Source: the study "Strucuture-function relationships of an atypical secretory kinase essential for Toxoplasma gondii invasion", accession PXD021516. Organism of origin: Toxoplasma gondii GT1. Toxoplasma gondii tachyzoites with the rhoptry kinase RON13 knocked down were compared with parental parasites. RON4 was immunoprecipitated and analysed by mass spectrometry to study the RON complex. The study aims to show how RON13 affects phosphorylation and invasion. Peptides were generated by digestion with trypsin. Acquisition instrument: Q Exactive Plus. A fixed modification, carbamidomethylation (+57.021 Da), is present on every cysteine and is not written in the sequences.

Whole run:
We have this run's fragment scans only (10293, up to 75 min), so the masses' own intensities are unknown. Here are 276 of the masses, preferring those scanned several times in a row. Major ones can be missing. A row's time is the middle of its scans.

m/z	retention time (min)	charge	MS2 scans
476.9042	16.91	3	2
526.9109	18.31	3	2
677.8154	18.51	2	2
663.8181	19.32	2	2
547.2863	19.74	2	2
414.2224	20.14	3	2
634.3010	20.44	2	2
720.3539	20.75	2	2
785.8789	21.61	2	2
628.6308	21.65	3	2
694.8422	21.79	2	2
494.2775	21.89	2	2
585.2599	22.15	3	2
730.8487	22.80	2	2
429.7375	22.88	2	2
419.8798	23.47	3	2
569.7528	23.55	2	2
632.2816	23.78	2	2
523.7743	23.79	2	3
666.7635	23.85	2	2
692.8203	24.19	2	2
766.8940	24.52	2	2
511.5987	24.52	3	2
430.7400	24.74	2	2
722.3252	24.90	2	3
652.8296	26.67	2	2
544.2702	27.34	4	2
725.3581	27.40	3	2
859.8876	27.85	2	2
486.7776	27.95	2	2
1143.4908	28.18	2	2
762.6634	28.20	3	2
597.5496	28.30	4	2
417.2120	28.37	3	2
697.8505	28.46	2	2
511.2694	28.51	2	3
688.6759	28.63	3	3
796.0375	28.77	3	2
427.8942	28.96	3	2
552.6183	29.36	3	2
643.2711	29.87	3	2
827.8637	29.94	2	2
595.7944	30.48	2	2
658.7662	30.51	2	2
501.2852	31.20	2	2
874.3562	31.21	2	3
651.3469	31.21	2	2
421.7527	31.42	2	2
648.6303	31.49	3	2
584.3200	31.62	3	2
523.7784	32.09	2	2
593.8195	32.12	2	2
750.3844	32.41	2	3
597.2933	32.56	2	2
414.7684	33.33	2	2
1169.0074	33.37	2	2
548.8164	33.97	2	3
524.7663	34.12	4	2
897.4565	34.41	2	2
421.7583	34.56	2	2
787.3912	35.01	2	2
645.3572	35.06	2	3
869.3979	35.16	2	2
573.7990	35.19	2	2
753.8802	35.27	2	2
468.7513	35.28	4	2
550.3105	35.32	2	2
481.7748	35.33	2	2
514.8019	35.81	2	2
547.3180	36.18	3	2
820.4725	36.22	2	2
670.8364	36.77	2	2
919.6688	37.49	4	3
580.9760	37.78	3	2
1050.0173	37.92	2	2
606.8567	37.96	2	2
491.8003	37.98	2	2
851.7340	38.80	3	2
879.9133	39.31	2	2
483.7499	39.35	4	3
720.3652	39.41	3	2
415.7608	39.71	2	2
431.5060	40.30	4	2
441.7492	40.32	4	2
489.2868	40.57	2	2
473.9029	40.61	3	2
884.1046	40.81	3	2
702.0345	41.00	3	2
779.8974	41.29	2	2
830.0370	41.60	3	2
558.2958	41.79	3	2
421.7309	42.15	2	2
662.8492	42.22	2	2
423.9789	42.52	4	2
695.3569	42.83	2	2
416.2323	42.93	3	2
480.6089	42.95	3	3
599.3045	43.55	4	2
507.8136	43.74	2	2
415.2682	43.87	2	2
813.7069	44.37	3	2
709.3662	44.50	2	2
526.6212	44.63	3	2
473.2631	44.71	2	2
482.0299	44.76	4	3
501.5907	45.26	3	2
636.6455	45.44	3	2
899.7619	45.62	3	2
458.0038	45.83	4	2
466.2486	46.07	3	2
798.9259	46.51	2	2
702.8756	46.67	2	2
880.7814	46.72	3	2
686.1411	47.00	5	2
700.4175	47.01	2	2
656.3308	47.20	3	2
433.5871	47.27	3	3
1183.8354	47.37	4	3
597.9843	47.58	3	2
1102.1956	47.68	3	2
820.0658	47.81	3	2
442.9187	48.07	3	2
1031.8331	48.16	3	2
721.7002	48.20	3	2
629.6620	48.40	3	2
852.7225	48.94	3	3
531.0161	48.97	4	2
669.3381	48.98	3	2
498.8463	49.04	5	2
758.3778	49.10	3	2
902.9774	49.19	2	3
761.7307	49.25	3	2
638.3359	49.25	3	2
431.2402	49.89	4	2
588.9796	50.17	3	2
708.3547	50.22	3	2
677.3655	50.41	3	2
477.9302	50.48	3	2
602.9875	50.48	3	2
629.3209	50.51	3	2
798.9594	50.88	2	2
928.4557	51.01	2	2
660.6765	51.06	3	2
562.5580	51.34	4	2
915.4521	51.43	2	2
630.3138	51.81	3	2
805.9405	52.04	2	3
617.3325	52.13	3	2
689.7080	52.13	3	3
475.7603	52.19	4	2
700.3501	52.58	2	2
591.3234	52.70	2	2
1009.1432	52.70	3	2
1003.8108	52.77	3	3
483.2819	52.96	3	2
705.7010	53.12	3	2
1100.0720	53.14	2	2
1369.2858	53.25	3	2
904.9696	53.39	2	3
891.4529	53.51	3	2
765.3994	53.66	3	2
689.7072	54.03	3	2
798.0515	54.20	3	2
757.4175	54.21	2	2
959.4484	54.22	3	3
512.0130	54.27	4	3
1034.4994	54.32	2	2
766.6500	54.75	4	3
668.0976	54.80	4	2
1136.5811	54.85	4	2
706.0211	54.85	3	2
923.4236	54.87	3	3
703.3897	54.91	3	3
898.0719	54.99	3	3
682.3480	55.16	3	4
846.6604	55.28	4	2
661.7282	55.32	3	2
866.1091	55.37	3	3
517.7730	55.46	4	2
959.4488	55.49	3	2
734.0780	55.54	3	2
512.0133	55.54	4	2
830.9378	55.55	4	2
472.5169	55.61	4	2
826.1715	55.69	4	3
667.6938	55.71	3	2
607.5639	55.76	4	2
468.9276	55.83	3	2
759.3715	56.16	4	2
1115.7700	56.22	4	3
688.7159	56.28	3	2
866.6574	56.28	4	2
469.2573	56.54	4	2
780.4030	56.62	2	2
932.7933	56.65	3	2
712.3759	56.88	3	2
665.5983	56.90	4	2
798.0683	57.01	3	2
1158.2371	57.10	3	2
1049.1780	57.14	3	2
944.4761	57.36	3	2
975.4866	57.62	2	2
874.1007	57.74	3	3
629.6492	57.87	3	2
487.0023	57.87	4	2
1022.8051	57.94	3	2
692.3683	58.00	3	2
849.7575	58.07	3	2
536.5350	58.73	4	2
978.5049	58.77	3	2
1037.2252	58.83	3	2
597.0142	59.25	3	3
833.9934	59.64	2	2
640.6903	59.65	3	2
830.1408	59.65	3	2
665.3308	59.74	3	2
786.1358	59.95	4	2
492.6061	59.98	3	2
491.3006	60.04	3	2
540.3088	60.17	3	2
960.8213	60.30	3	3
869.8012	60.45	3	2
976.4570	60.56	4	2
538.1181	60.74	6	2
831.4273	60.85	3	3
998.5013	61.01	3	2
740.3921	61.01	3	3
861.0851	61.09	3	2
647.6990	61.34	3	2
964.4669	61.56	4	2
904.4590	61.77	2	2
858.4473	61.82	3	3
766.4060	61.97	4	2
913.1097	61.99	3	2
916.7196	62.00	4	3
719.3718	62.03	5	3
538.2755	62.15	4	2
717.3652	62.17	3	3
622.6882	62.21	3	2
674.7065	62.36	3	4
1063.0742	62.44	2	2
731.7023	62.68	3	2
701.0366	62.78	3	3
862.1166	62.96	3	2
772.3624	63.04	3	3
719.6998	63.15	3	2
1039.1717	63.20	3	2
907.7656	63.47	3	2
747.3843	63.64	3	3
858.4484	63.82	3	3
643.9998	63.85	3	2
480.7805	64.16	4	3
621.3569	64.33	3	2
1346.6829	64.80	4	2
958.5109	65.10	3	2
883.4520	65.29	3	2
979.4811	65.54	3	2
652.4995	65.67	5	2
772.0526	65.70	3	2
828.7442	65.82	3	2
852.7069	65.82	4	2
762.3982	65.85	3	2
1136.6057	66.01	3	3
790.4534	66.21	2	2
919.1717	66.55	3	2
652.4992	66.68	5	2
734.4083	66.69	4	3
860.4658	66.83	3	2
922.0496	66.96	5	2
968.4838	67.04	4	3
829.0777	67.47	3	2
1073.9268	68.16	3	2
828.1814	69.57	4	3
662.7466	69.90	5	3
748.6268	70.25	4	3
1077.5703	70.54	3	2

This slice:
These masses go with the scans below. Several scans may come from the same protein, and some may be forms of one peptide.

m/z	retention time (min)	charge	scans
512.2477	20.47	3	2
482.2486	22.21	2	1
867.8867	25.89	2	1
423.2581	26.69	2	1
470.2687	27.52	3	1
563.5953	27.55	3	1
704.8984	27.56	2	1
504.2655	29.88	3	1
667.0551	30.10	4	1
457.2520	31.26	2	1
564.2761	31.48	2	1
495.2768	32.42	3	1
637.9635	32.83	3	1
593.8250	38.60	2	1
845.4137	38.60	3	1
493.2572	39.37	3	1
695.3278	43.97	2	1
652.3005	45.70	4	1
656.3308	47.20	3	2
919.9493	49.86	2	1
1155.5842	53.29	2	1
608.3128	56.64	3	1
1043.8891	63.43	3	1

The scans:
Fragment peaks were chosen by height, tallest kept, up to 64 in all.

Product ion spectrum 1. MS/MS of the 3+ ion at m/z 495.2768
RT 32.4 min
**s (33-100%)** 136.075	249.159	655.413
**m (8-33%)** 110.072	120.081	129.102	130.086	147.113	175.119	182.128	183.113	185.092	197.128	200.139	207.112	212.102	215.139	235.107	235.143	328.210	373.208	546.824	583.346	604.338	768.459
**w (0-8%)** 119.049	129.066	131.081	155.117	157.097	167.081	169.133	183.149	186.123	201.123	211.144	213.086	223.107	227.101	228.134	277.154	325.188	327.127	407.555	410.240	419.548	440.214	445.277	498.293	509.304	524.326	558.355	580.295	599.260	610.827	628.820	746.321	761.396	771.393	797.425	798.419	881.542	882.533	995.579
Likeliest peptide: YIDPNLGKPLPEK (high)
Source protein: Phosphatidyl serine synthase (TGGT1_261480, S7UXZ9)
Fragment ions:
- y1-H2O, 129.102
- y1-NH3, 130.086
- immonium Y, 136.075
- y1, 147.113
- a2, 249.159
- b2, 277.154
- PNL internal, 325.188
- DPN internal, 327.127
- y3, 373.208
- IDPN internal, 440.214
- y9++, 498.293
- y10++, 546.824
- y5, 583.346
- y11++, 604.338
- y7, 768.459
- y8, 881.542
- y9, 995.579

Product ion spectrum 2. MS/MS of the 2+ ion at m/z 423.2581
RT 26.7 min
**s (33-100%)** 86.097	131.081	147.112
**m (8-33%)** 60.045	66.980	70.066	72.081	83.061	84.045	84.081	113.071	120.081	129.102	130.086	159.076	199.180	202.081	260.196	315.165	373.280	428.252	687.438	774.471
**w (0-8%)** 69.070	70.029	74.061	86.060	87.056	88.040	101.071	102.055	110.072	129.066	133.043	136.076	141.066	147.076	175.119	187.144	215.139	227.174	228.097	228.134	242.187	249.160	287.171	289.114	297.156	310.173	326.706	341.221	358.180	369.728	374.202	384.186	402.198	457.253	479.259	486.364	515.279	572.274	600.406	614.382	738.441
Likeliest peptide: ASSNILIK (high)
Source protein: Putative eukaryotic initiation factor-3 subunit 10 (TGGT1_201680, S7WB14)
Fragment ions:
- immonium S, 60.045
- immonium K-NH3, 84.081
- immonium L/I, 86.097
- immonium N, 87.056
- y1-H2O, 129.102
- y1-NH3, 130.086
- a2, 131.081
- b2-H2O, 141.066
- y1, 147.112
- b2, 159.076
- IL-CO internal, 199.180
- SN internal, 202.081
- IL internal, 227.174
- b3-H2O, 228.097
- NI internal, 228.134
- y2-H2O, 242.187
- y2, 260.196
- SSN internal, 289.114
- SNI-H2O internal, 297.156
- SNI internal, 315.165
- y3, 373.280
- SSNI internal, 402.198
- SNIL internal, 428.252
- y4, 486.364
- y5, 600.406
- y6, 687.438
- y7, 774.471

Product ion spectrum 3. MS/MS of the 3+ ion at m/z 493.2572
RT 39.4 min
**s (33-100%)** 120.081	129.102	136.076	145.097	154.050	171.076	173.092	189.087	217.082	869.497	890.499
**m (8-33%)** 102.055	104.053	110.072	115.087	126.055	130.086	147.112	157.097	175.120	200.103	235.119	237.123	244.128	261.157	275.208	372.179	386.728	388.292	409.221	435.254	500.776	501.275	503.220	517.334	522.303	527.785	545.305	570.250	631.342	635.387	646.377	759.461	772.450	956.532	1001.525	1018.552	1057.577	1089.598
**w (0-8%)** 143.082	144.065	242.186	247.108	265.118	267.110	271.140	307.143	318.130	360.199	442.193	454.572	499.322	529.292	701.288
Likeliest peptide: SETAAQMLEEIKK (high)
Source protein: Putative eukaryotic initiation factor-3 subunit 10 (TGGT1_201680, S7WB14)
Fragment ions:
- immonium E, 102.055
- immonium M, 104.053
- y1-H2O, 129.102
- y1-NH3, 130.086
- y1, 147.112
- a2, 189.087
- b2, 217.082
- TAA internal, 244.128
- AAQ internal, 271.140
- y2, 275.208
- b3, 318.130
- LEE internal, 372.179
- y3, 388.292
- b5-H2O, 442.193
- y4-H2O, 499.322
- y8-H2O++, 500.776
- y8-NH3++, 501.275
- MLEE internal, 503.220
- y4, 517.334
- y9++, 545.305
- b6-H2O, 570.250
- y11++, 631.342
- y5, 646.377
- b7-H2O, 701.288
- y6, 759.461
- y7, 890.499
- y8-NH3, 1001.525
- y8, 1018.552
- y9, 1089.598

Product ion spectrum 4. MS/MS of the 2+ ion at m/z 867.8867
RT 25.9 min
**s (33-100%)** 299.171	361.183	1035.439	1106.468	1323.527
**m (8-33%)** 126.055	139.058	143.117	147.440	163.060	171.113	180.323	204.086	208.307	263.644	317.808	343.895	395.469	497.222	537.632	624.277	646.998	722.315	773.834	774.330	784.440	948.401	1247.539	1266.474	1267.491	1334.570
Likeliest peptide: AVQLGCASGGEATGDGER (fairly high)
Source protein: MYND-type domain-containing protein (TGGT1_291590, S7UNV2)
Fragment ions:
- a2, 143.117
- b2, 171.113
- b3, 299.171
- y3, 361.183
- y16-H2O++, 773.834
- y16-NH3++, 774.330
- y10, 948.401
- y11, 1035.439
- y12, 1106.468
- y14, 1323.527

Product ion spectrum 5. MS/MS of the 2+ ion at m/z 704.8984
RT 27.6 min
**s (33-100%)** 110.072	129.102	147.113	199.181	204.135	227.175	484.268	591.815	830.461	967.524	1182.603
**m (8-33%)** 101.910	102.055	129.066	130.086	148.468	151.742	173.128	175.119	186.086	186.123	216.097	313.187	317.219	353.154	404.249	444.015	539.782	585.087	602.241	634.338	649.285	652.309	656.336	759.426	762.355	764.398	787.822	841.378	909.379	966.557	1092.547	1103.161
Likeliest peptide: IISQHANIQSLGK (high)
Source protein: Putative eukaryotic initiation factor-3 subunit 10 (TGGT1_201680, S7WB14)
Fragment ions:
- immonium H, 110.072
- y1-H2O, 129.102
- y1-NH3, 130.086
- y1, 147.113
- AN internal, 186.086
- y2-H2O, 186.123
- a2, 199.181
- y2, 204.135
- SQ internal, 216.097
- b2, 227.175
- y3, 317.219
- SQH internal, 353.154
- y4, 404.249
- y9++, 484.268
- y10-NH3++, 539.782
- y11++, 591.815
- y7, 759.426
- b7, 764.398
- y8, 830.461
- y9, 967.524
- y11, 1182.603

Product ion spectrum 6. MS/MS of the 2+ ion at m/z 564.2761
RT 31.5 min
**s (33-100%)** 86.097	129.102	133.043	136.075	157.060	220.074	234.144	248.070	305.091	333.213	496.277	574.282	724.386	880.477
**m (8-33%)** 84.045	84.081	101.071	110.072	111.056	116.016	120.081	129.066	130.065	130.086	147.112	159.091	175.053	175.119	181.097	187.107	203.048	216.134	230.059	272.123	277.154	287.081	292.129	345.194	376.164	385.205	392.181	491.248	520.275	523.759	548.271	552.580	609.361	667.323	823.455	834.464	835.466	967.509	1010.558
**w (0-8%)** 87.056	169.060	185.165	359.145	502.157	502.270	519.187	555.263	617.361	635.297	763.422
Likeliest peptide: CSGVDLYVSK (high)
Source protein: Putative cyclase-associated protein (TGGT1_310030, A0A125YN73)
Fragment ions:
- immonium K-NH3, 84.081
- immonium L/I, 86.097
- y1-H2O, 129.102
- y1-NH3, 130.086
- a1, 133.043
- immonium Y, 136.075
- y1, 147.112
- VS internal, 187.107
- y2-H2O, 216.134
- a2, 220.074
- b2-H2O, 230.059
- y2, 234.144
- b2, 248.070
- GVD internal, 272.123
- LY internal, 277.154
- b3-H2O, 287.081
- b3, 305.091
- y3, 333.213
- GVDL internal, 385.205
- DLY internal, 392.181
- VDLY internal, 491.248
- y4, 496.277
- b5, 519.187
- parent-H2O++, 555.263
- y5, 609.361
- y6, 724.386
- y7, 823.455
- y8, 880.477
- y9, 967.509

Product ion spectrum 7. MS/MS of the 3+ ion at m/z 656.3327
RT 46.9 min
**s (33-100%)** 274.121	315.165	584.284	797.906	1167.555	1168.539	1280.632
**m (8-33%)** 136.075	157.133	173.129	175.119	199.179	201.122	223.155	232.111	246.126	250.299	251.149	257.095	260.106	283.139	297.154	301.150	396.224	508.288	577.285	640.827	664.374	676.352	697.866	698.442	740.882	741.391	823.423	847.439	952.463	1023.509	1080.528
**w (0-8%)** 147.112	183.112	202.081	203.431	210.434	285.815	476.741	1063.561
Likeliest peptide: LCVNSLISGAEFVNCRK (high)
Source protein: Putative cyclase-associated protein (TGGT1_310030, A0A125YN73)
Fragment ions:
- y1, 147.112
- SL-CO internal, 173.129
- SL-H2O internal, 183.112
- SL internal, 201.122
- NS internal, 202.081
- CV-CO internal, 232.111
- a2, 246.126
- CV internal, 260.106
- b2, 274.121
- VNS-H2O internal, 283.139
- NSL-H2O internal, 297.154
- VNS internal, 301.150
- NSL internal, 315.165
- y7++, 476.741
- y4, 577.285
- y10++, 584.284
- y11++, 640.827
- y5, 676.352
- y13++, 740.882
- y14++, 797.906
- y6, 823.423
- y15++, 847.439
- y7, 952.463
- y8, 1023.509
- y9, 1080.528
- y10, 1167.555
- y11, 1280.632

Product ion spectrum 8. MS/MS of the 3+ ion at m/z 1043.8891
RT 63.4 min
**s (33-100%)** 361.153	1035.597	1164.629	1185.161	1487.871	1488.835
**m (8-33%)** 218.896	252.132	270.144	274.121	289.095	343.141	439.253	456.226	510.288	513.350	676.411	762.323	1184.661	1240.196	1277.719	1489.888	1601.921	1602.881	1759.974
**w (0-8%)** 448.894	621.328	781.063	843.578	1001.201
Likeliest peptide: LCSLCQPLLDAVSANPLLEPYVYPLKR (fairly high)
Source protein: Putative eukaryotic initiation factor-3 subunit 10 (TGGT1_201680, S7WB14)
Fragment ions:
- b2, 274.121
- CQ internal, 289.095
- b3-H2O, 343.141
- b3, 361.153
- PLLD internal, 439.253
- b4-H2O, 456.226
- PLLDA internal, 510.288
- y4, 513.350
- y5, 676.411
- b6, 762.323
- y8, 1035.597
- y9, 1164.629
- y21++, 1184.661
- y22-NH3++, 1240.196
- y10, 1277.719
- y12, 1487.871
- y13, 1601.921
- y15, 1759.974

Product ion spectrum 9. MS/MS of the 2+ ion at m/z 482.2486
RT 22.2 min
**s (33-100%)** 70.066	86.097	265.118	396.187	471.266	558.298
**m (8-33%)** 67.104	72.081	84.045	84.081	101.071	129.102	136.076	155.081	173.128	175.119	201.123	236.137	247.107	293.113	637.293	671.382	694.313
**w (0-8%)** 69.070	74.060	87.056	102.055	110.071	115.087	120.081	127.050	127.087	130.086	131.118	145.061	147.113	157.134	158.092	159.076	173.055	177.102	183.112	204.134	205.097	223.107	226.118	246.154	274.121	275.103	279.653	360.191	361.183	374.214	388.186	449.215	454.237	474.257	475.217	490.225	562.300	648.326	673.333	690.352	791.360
Likeliest peptide: EYISPQAR (high)
Source protein: Phosphatidyl serine synthase (TGGT1_261480, S7UXZ9)
Fragment ions:
- immonium P, 70.066
- immonium E-H2O, 84.045
- immonium L/I, 86.097
- immonium Q, 101.071
- a1, 102.055
- immonium Y, 136.076
- y1-NH3, 158.092
- IS-CO internal, 173.128
- y1, 175.119
- IS-H2O internal, 183.112
- IS internal, 201.123
- PQ internal, 226.118
- y4++, 236.137
- y2, 246.154
- a2, 265.118
- b2-H2O, 275.103
- y5++, 279.653
- b2, 293.113
- y3, 374.214
- b3-H2O, 388.186
- y4-NH3, 454.237
- y4, 471.266
- b4-H2O, 475.217
- y5, 558.298
- y6, 671.382

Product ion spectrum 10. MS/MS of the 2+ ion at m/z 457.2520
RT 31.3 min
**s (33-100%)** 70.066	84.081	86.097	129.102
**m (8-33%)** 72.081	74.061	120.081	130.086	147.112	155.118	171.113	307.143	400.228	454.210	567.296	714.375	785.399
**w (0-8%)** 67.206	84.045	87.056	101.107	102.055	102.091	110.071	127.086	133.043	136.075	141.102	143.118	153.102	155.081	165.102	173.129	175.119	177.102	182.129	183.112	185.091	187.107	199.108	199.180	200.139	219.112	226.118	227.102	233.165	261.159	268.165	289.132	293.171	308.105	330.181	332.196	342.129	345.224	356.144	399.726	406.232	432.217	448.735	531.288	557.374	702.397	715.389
Likeliest peptide: KAFLFCK (high)
Source protein: Putative eukaryotic initiation factor-3 subunit 10 (TGGT1_201680, S7WB14)
Fragment ions:
- immonium K-NH3, 84.081
- immonium L/I, 86.097
- a1, 101.107
- immonium F, 120.081
- y1-H2O, 129.102
- y1-NH3, 130.086
- immonium C(cam), 133.043
- y1, 147.112
- b2-H2O, 182.129
- b2-NH3, 183.112
- b2, 200.139
- y2-H2O, 289.132
- y2, 307.143
- b3-NH3, 330.181
- AFL internal, 332.196
- parent-NH3++, 448.735
- y3, 454.210
- y4, 567.296
- y6, 785.399

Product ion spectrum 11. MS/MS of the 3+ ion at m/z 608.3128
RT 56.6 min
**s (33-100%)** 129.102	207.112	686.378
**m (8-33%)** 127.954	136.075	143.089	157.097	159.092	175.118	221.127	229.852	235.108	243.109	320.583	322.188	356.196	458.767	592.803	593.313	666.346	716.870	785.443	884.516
Likeliest peptide: GVSFTFGQDVVHNFLR (high)
Source protein: Serine/threonine-protein phosphatase (TGGT1_310700, A0A125YY12)
Fragment ions:
- a2, 129.102
- b2, 157.097
- y1, 175.118
- SF-CO internal, 207.112
- SF internal, 235.108
- y10++, 592.803
- y11++, 666.346
- y5, 686.378
- y12++, 716.870
- y6, 785.443
- y7, 884.516

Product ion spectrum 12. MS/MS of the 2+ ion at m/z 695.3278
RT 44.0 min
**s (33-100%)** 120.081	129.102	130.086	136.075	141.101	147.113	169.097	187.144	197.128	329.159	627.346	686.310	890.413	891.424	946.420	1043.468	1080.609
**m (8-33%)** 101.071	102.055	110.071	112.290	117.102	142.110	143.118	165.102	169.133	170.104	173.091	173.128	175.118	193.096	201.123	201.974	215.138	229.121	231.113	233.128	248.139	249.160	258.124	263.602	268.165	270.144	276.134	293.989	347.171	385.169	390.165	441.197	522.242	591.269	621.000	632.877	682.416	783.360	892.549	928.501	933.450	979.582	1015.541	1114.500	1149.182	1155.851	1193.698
Likeliest peptide: QFAPYEWTGYK (high)
Source protein: Phosphatidyl serine synthase (TGGT1_261480, S7UXZ9)
Fragment ions:
- a1, 101.071
- immonium E, 102.055
- immonium F, 120.081
- y1-H2O, 129.102
- y1-NH3, 130.086
- immonium Y, 136.075
- y1, 147.113
- a2, 248.139
- b2-H2O, 258.124
- b2, 276.134
- b3-H2O, 329.159
- b3, 347.171
- PYE internal, 390.165
- y8++, 522.242
- parent-H2O++, 686.310
- y6, 783.360
- y7, 946.420
- y8, 1043.468
- y9, 1114.500

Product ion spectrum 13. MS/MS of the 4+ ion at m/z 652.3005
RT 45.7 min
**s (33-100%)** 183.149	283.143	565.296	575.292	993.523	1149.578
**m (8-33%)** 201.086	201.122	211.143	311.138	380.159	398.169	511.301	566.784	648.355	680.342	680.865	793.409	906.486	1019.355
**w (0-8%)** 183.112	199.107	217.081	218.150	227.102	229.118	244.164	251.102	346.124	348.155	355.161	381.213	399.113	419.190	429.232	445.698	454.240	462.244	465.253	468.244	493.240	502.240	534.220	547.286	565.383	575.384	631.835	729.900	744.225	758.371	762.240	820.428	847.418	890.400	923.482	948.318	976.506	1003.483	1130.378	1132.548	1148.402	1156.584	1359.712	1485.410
Likeliest peptide: TDEEDGDWAEVPIPEQFHHNIK (high)
Source protein: Putative cyclase-associated protein (TGGT1_310030, A0A125YN73)
Fragment ions:
- b2, 217.081
- b3, 346.124
- PEQ internal, 355.161
- y7++, 462.244
- IPEQ internal, 468.244
- y4, 511.301
- PIPEQ internal, 565.296
- y9-NH3++, 566.784
- y9++, 575.292
- y10++, 631.835
- y5, 648.355
- y12++, 729.900
- b7-H2O, 744.225
- b7, 762.240
- y7, 923.482
- b8, 948.318
- b9, 1019.355
- b10-H2O, 1130.378
- y9-NH3, 1132.548
- b10, 1148.402
- y9, 1149.578
- y11, 1359.712

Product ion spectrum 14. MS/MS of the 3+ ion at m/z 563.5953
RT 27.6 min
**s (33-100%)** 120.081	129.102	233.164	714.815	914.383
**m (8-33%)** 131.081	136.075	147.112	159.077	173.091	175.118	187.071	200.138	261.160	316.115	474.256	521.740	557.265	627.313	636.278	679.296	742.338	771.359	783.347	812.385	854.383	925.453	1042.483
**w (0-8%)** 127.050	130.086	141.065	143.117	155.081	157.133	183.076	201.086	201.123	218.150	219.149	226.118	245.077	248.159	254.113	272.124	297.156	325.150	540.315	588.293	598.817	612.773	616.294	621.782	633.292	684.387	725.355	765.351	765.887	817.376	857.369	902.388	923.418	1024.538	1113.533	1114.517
Likeliest peptide: FLADEAKGDDSTTYR (high)
Source protein: SAG-related sequence SRS13 (TGGT1_222370, S7UKA0)
Fragment ions:
- immonium F, 120.081
- immonium Y, 136.075
- AD-CO internal, 159.077
- EA-CO internal, 173.091
- y1, 175.118
- EA-H2O internal, 183.076
- AD internal, 187.071
- AK internal, 200.138
- EA internal, 201.086
- a2, 233.164
- DE internal, 245.077
- b2, 261.160
- ADE internal, 316.115
- y9++, 521.740
- y10++, 557.265
- y11-H2O++, 612.773
- y11++, 621.782
- y5, 627.313
- y12++, 679.296
- y13++, 714.815
- y6, 742.338
- y14++, 771.359
- y7, 857.369
- y8, 914.383
- y9, 1042.483
- y10, 1113.533

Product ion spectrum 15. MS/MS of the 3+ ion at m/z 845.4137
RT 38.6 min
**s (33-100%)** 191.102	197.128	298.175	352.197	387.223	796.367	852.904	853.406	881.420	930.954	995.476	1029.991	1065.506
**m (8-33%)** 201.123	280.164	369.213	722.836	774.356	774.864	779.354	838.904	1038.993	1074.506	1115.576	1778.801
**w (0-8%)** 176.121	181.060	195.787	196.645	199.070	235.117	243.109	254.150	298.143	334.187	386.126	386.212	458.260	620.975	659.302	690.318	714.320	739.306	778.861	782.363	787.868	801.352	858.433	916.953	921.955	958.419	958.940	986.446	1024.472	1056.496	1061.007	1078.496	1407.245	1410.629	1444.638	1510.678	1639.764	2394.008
Likeliest peptide: TLHPGNSGNAEHTQFLGVESAPVTA (fairly high)
Source protein: Membrane occupation and recognition nexus protein MORN2 (TGGT1_292120, S7W455)
Fragment ions:
- y2, 191.102
- b2-H2O, 197.128
- VT internal, 201.123
- HP internal, 235.117
- GNA internal, 243.109
- PVT-H2O internal, 280.164
- PVT internal, 298.175
- b3-H2O, 334.187
- b3, 352.197
- y4-H2O, 369.213
- y4, 387.223
- y5, 458.260
- b7-NH3, 690.318
- b14-NH3++, 714.320
- b14++, 722.836
- b15++, 796.367
- b16++, 852.904
- b16++ iso1, 853.406
- b17++, 881.420
- b18-H2O++, 921.955
- b18++, 930.954
- b19++, 995.476
- b20-H2O++, 1029.991
- b20++, 1038.993
- b21-H2O++, 1065.506
- b21++, 1074.506
- b11, 1078.496
- b14, 1444.638

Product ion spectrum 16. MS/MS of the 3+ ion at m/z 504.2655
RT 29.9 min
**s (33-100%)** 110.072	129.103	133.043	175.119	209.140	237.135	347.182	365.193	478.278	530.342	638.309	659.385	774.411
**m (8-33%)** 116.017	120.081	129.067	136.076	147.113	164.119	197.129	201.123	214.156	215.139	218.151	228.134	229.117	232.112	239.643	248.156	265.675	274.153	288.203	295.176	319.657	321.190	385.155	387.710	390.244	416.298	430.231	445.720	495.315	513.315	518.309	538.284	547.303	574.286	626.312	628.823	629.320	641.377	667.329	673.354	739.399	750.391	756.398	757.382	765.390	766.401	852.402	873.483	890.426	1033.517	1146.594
Likeliest peptide: HVQLCVDENKLR (high)
Source protein: Putative eukaryotic initiation factor-3 subunit 10 (TGGT1_201680, S7WB14)
Fragment ions:
- immonium H, 110.072
- immonium C(cam), 133.043
- y1, 175.119
- a2, 209.140
- VQ internal, 228.134
- b2, 237.135
- b4++, 239.643
- y4++, 265.675
- y2, 288.203
- b5++, 319.657
- y5-H2O++, 321.190
- b3-H2O, 347.182
- b3, 365.193
- y6++, 387.710
- y3, 416.298
- b4, 478.278
- y4-NH3, 513.315
- y4, 530.342
- y10-H2O++, 628.823
- y10-NH3++, 629.320
- b5, 638.309
- y5-H2O, 641.377
- y5, 659.385
- y6-H2O, 756.398
- y6-NH3, 757.382
- y6, 774.411
- b7, 852.402
- y7, 873.483
- y8, 1033.517
- y9, 1146.594

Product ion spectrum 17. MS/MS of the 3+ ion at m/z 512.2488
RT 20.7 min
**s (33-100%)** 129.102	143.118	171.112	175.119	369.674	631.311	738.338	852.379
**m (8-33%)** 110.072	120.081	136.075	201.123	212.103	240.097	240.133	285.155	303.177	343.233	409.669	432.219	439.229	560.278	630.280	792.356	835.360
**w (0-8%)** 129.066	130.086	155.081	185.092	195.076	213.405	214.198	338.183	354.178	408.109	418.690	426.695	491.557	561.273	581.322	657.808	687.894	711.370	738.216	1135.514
Likeliest peptide: QKDFEQQAQEQR (fairly high)
Source protein: Putative eukaryotic initiation factor-3 subunit 10 (TGGT1_201680, S7WB14)
Fragment ions:
- b2-H2O++, 120.081
- y1, 175.119
- b2-NH3, 240.133
- y2, 303.177
- b3-H2O, 354.178
- y3, 432.219
- y4, 560.278
- y5, 631.311

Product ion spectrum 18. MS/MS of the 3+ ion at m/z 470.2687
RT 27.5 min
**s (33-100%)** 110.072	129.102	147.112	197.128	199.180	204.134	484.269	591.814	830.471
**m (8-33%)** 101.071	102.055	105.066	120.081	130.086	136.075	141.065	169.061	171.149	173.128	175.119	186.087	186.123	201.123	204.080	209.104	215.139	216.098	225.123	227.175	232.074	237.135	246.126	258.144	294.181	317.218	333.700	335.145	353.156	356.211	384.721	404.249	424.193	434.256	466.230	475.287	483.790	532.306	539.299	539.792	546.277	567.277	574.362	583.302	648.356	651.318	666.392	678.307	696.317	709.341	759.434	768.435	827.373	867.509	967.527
Same neutral mass as scan 5, in a different charge state and at about the same time. Shared peaks include scan 5's y2, y3, y4, y7, y8, y9, y9++ and y11++.
Likeliest peptide: IISQHANIQSLGK (high)
Source protein: Putative eukaryotic initiation factor-3 subunit 10 (TGGT1_201680, S7WB14)
Fragment ions:
- immonium Q, 101.071
- immonium H, 110.072
- y1-H2O, 129.102
- y1-NH3, 130.086
- y1, 147.112
- IS-CO internal, 173.128
- AN internal, 186.087
- y2-H2O, 186.123
- a2, 199.180
- IS internal, 201.123
- y2, 204.134
- HA internal, 209.104
- SQ internal, 216.098
- b2, 227.175
- y5-NH3++, 258.144
- y3, 317.218
- SQH-H2O internal, 335.145
- SQH internal, 353.156
- y4, 404.249
- SQHA internal, 424.193
- y9++, 484.269
- y5, 532.306
- y11-NH3++, 583.302
- y11++, 591.814
- y12++, 648.356
- y7, 759.434
- y8, 830.471
- y9, 967.527

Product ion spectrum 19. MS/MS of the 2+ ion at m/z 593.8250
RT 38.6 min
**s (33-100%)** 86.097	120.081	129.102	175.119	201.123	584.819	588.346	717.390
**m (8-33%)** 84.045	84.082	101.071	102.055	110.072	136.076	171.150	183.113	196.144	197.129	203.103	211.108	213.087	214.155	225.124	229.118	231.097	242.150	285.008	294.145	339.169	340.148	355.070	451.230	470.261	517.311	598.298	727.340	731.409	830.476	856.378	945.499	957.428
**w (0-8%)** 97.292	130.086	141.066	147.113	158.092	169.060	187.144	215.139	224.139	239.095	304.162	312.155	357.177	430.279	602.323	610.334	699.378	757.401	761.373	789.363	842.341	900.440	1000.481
Likeliest peptide: QLDLEASAALR (high)
Source protein: Putative eukaryotic initiation factor-3 subunit 10 (TGGT1_201680, S7WB14)
Fragment ions:
- immonium E-H2O, 84.045
- immonium L/I, 86.097
- a1, 101.071
- immonium E, 102.055
- y1-NH3, 158.092
- y1, 175.119
- LD-CO internal, 201.123
- a2, 214.155
- b2-H2O, 224.139
- b2-NH3, 225.124
- LD internal, 229.118
- b2, 242.150
- b3-H2O, 339.169
- b3-NH3, 340.148
- b3, 357.177
- y4, 430.279
- b4, 470.261
- y5, 517.311
- parent-H2O++, 584.819
- y6, 588.346
- y7-H2O, 699.378
- y7, 717.390
- y8, 830.476
- y9, 945.499

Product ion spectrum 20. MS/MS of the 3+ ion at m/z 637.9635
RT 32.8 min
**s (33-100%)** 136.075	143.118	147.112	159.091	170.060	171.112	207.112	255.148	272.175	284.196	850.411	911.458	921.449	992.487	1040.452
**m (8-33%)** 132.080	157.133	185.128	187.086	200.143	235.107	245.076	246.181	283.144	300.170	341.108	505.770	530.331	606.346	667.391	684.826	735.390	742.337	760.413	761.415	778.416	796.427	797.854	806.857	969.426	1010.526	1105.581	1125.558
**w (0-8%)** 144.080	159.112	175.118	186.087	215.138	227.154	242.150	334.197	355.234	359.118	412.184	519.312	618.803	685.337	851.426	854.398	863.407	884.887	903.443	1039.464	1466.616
Likeliest peptide: WLEDNEDVDEHGQVVK (high)
Source protein: Membrane occupation and recognition nexus protein MORN2 (TGGT1_292120, S7W455)
Fragment ions:
- y1, 147.112
- immonium W, 159.091
- y2, 246.181
- a2, 272.175
- b2, 300.170
- y6++, 334.197
- EDN-H2O internal, 341.108
- EDN internal, 359.118
- y9++, 505.770
- y5, 530.331
- y11-H2O++, 618.803
- y6, 667.391
- y12++, 684.826
- y13++, 742.337
- y7-H2O, 778.416
- y7, 796.427
- y14-H2O++, 797.854
- y14++, 806.857
- y15-H2O++, 854.398
- y15++, 863.407
- y8, 911.458
- y9, 1010.526
- y10, 1125.558
Looks chimeric with: GILAADESTGTIK/2 at m/z 638.35, with b2 171.112, b3 284.196, b4 355.234, y5 519.312, y6 606.346, y7 735.390, y8 850.411, y9 921.449, y10 992.487, y11 1105.581

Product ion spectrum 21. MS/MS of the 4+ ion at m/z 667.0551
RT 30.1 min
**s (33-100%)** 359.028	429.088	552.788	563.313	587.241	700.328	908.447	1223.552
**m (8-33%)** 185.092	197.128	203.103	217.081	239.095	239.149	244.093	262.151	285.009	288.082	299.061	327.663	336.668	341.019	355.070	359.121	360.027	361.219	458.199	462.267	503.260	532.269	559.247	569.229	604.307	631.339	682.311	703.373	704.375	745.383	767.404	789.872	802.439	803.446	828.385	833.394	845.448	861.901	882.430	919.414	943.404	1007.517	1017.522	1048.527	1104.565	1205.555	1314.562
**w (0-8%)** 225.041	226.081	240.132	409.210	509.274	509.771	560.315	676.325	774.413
Likeliest peptide: EGRDEIQN(+0.98)GDAQKPEDDGFTTVSR (high)
Source protein: Putative eukaryotic initiation factor-3 subunit 10 (TGGT1_201680, S7WB14)
Fragment ions:
- GDA internal, 244.093
- y2, 262.151
- N(+0.98)GD internal, 288.082
- N(+0.98)GDA internal, 359.121
- y3, 361.219
- b4, 458.199
- y4, 462.267
- a5, 559.247
- y5, 563.313
- b5-H2O, 569.229
- b5, 587.241
- y12++, 676.325
- b6-H2O, 682.311
- b6, 700.328
- y7, 767.404
- b7, 828.385
- y15++, 833.394
- y16++, 861.901
- y8, 882.430
- y17++, 919.414
- b8, 943.404
- y11, 1223.552
- b12, 1314.562

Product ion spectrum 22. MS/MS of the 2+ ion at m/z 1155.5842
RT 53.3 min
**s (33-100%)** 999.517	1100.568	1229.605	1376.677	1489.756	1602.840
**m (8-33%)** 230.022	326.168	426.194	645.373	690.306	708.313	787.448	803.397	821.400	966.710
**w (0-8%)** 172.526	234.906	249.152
Likeliest peptide: LDYASSAILFETPDAAAANTLR (fairly high)
Source protein: Putative eukaryotic initiation factor-3 subunit 10 (TGGT1_201680, S7WB14)
Fragment ions:
- PDAAA internal, 426.194
- y6, 645.373
- b7-H2O, 690.306
- b7, 708.313
- y8, 787.448
- b8-H2O, 803.397
- b8, 821.400
- y10, 999.517
- y11, 1100.568
- y12, 1229.605
- y13, 1376.677
- y14, 1489.756
- y15, 1602.840

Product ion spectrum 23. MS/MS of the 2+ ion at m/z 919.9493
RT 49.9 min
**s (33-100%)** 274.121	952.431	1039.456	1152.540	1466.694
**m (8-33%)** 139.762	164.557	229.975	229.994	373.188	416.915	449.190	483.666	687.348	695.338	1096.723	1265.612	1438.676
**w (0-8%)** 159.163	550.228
Relative to scan 7, this peptide measures about 128.09 Da lighter. The peaks in common include scan 7's b2. Moved by the same mass: that scan's y4 to 449.190 (y3 here), y9 to 952.431 (y8 here), y10 to 1039.456 (y9 here), y11 to 1152.540 (y10 here).
Likeliest peptide: LCVNSLISGAEFVNCR (high)
Source protein: Putative cyclase-associated protein (TGGT1_310030, A0A125YN73)
Fragment ions:
- b2, 274.121
- b3, 373.188
- y3, 449.190
- b6, 687.348
- y8, 952.431
- y9, 1039.456
- y10, 1152.540
- y11, 1265.612
- y13, 1466.694

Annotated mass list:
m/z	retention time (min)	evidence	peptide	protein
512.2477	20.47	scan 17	QKDFEQQAQEQR	Putative eukaryotic initiation factor-3 subunit 10 (S7WB14)
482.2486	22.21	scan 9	EYISPQAR	Phosphatidyl serine synthase (S7UXZ9)
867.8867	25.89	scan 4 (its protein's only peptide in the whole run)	AVQLGCASGGEATGDGER	MYND-type domain-containing protein (S7UNV2) (rests on one peptide)
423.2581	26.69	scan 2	ASSNILIK	Putative eukaryotic initiation factor-3 subunit 10 (S7WB14)
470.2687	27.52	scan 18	IISQHANIQSLGK	Putative eukaryotic initiation factor-3 subunit 10 (S7WB14)
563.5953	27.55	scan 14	FLADEAKGDDSTTYR	SAG-related sequence SRS13 (S7UKA0)
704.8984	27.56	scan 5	IISQHANIQSLGK	Putative eukaryotic initiation factor-3 subunit 10 (S7WB14)
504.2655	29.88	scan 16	HVQLCVDENKLR	Putative eukaryotic initiation factor-3 subunit 10 (S7WB14)
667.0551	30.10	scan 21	EGRDEIQN(+0.98)GDAQKPEDDGFTTVSR	Putative eukaryotic initiation factor-3 subunit 10 (S7WB14)
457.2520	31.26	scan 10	KAFLFCK	Putative eukaryotic initiation factor-3 subunit 10 (S7WB14)
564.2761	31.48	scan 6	CSGVDLYVSK	Putative cyclase-associated protein (A0A125YN73)
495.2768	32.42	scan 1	YIDPNLGKPLPEK	Phosphatidyl serine synthase (S7UXZ9)
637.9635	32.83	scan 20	WLEDNEDVDEHGQVVK	Membrane occupation and recognition nexus protein MORN2 (S7W455)
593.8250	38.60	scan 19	QLDLEASAALR	Putative eukaryotic initiation factor-3 subunit 10 (S7WB14)
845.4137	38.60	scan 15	TLHPGNSGNAEHTQFLGVESAPVTA	Membrane occupation and recognition nexus protein MORN2 (S7W455)
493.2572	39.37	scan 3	SETAAQMLEEIKK	Putative eukaryotic initiation factor-3 subunit 10 (S7WB14)
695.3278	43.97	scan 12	QFAPYEWTGYK	Phosphatidyl serine synthase (S7UXZ9)
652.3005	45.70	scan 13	TDEEDGDWAEVPIPEQFHHNIK	Putative cyclase-associated protein (A0A125YN73)
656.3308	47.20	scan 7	LCVNSLISGAEFVNCRK	Putative cyclase-associated protein (A0A125YN73)
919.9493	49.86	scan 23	LCVNSLISGAEFVNCR	Putative cyclase-associated protein (A0A125YN73)
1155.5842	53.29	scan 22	LDYASSAILFETPDAAAANTLR	Putative eukaryotic initiation factor-3 subunit 10 (S7WB14)
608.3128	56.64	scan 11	GVSFTFGQDVVHNFLR	Serine/threonine-protein phosphatase (A0A125YY12)
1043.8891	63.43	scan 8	LCSLCQPLLDAVSANPLLEPYVYPLKR	Putative eukaryotic initiation factor-3 subunit 10 (S7WB14)

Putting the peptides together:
- Scans 1, 9 and 12: 3 peptides of Phosphatidyl serine synthase (TGGT1_261480, S7UXZ9). These scans cover residues 48-55, 167-179 and 355-365 of its 540 residues.
- Scans 2, 3, 5, 8, 10, 16, 17, 18, 19, 21 and 22: 10 peptides of Putative eukaryotic initiation factor-3 subunit 10 (TGGT1_201680, S7WB14). These scans cover residues 55-66, 77-89, 193-199, 433-459, 529-550, 662-674, 679-686, 808-819, 899-909 and 1006-1029 of its 1031 residues.
- Scans 6, 7, 13 and 23: 4 peptides of Putative cyclase-associated protein (TGGT1_310030, A0A125YN73). These scans cover residues 104-120, 137-146 and 168-189 of its 203 residues.
- Scans 15 and 20: 2 peptides of Membrane occupation and recognition nexus protein MORN2 (TGGT1_292120, S7W455). These scans cover residues 371-386 and 441-465 of its 465 residues.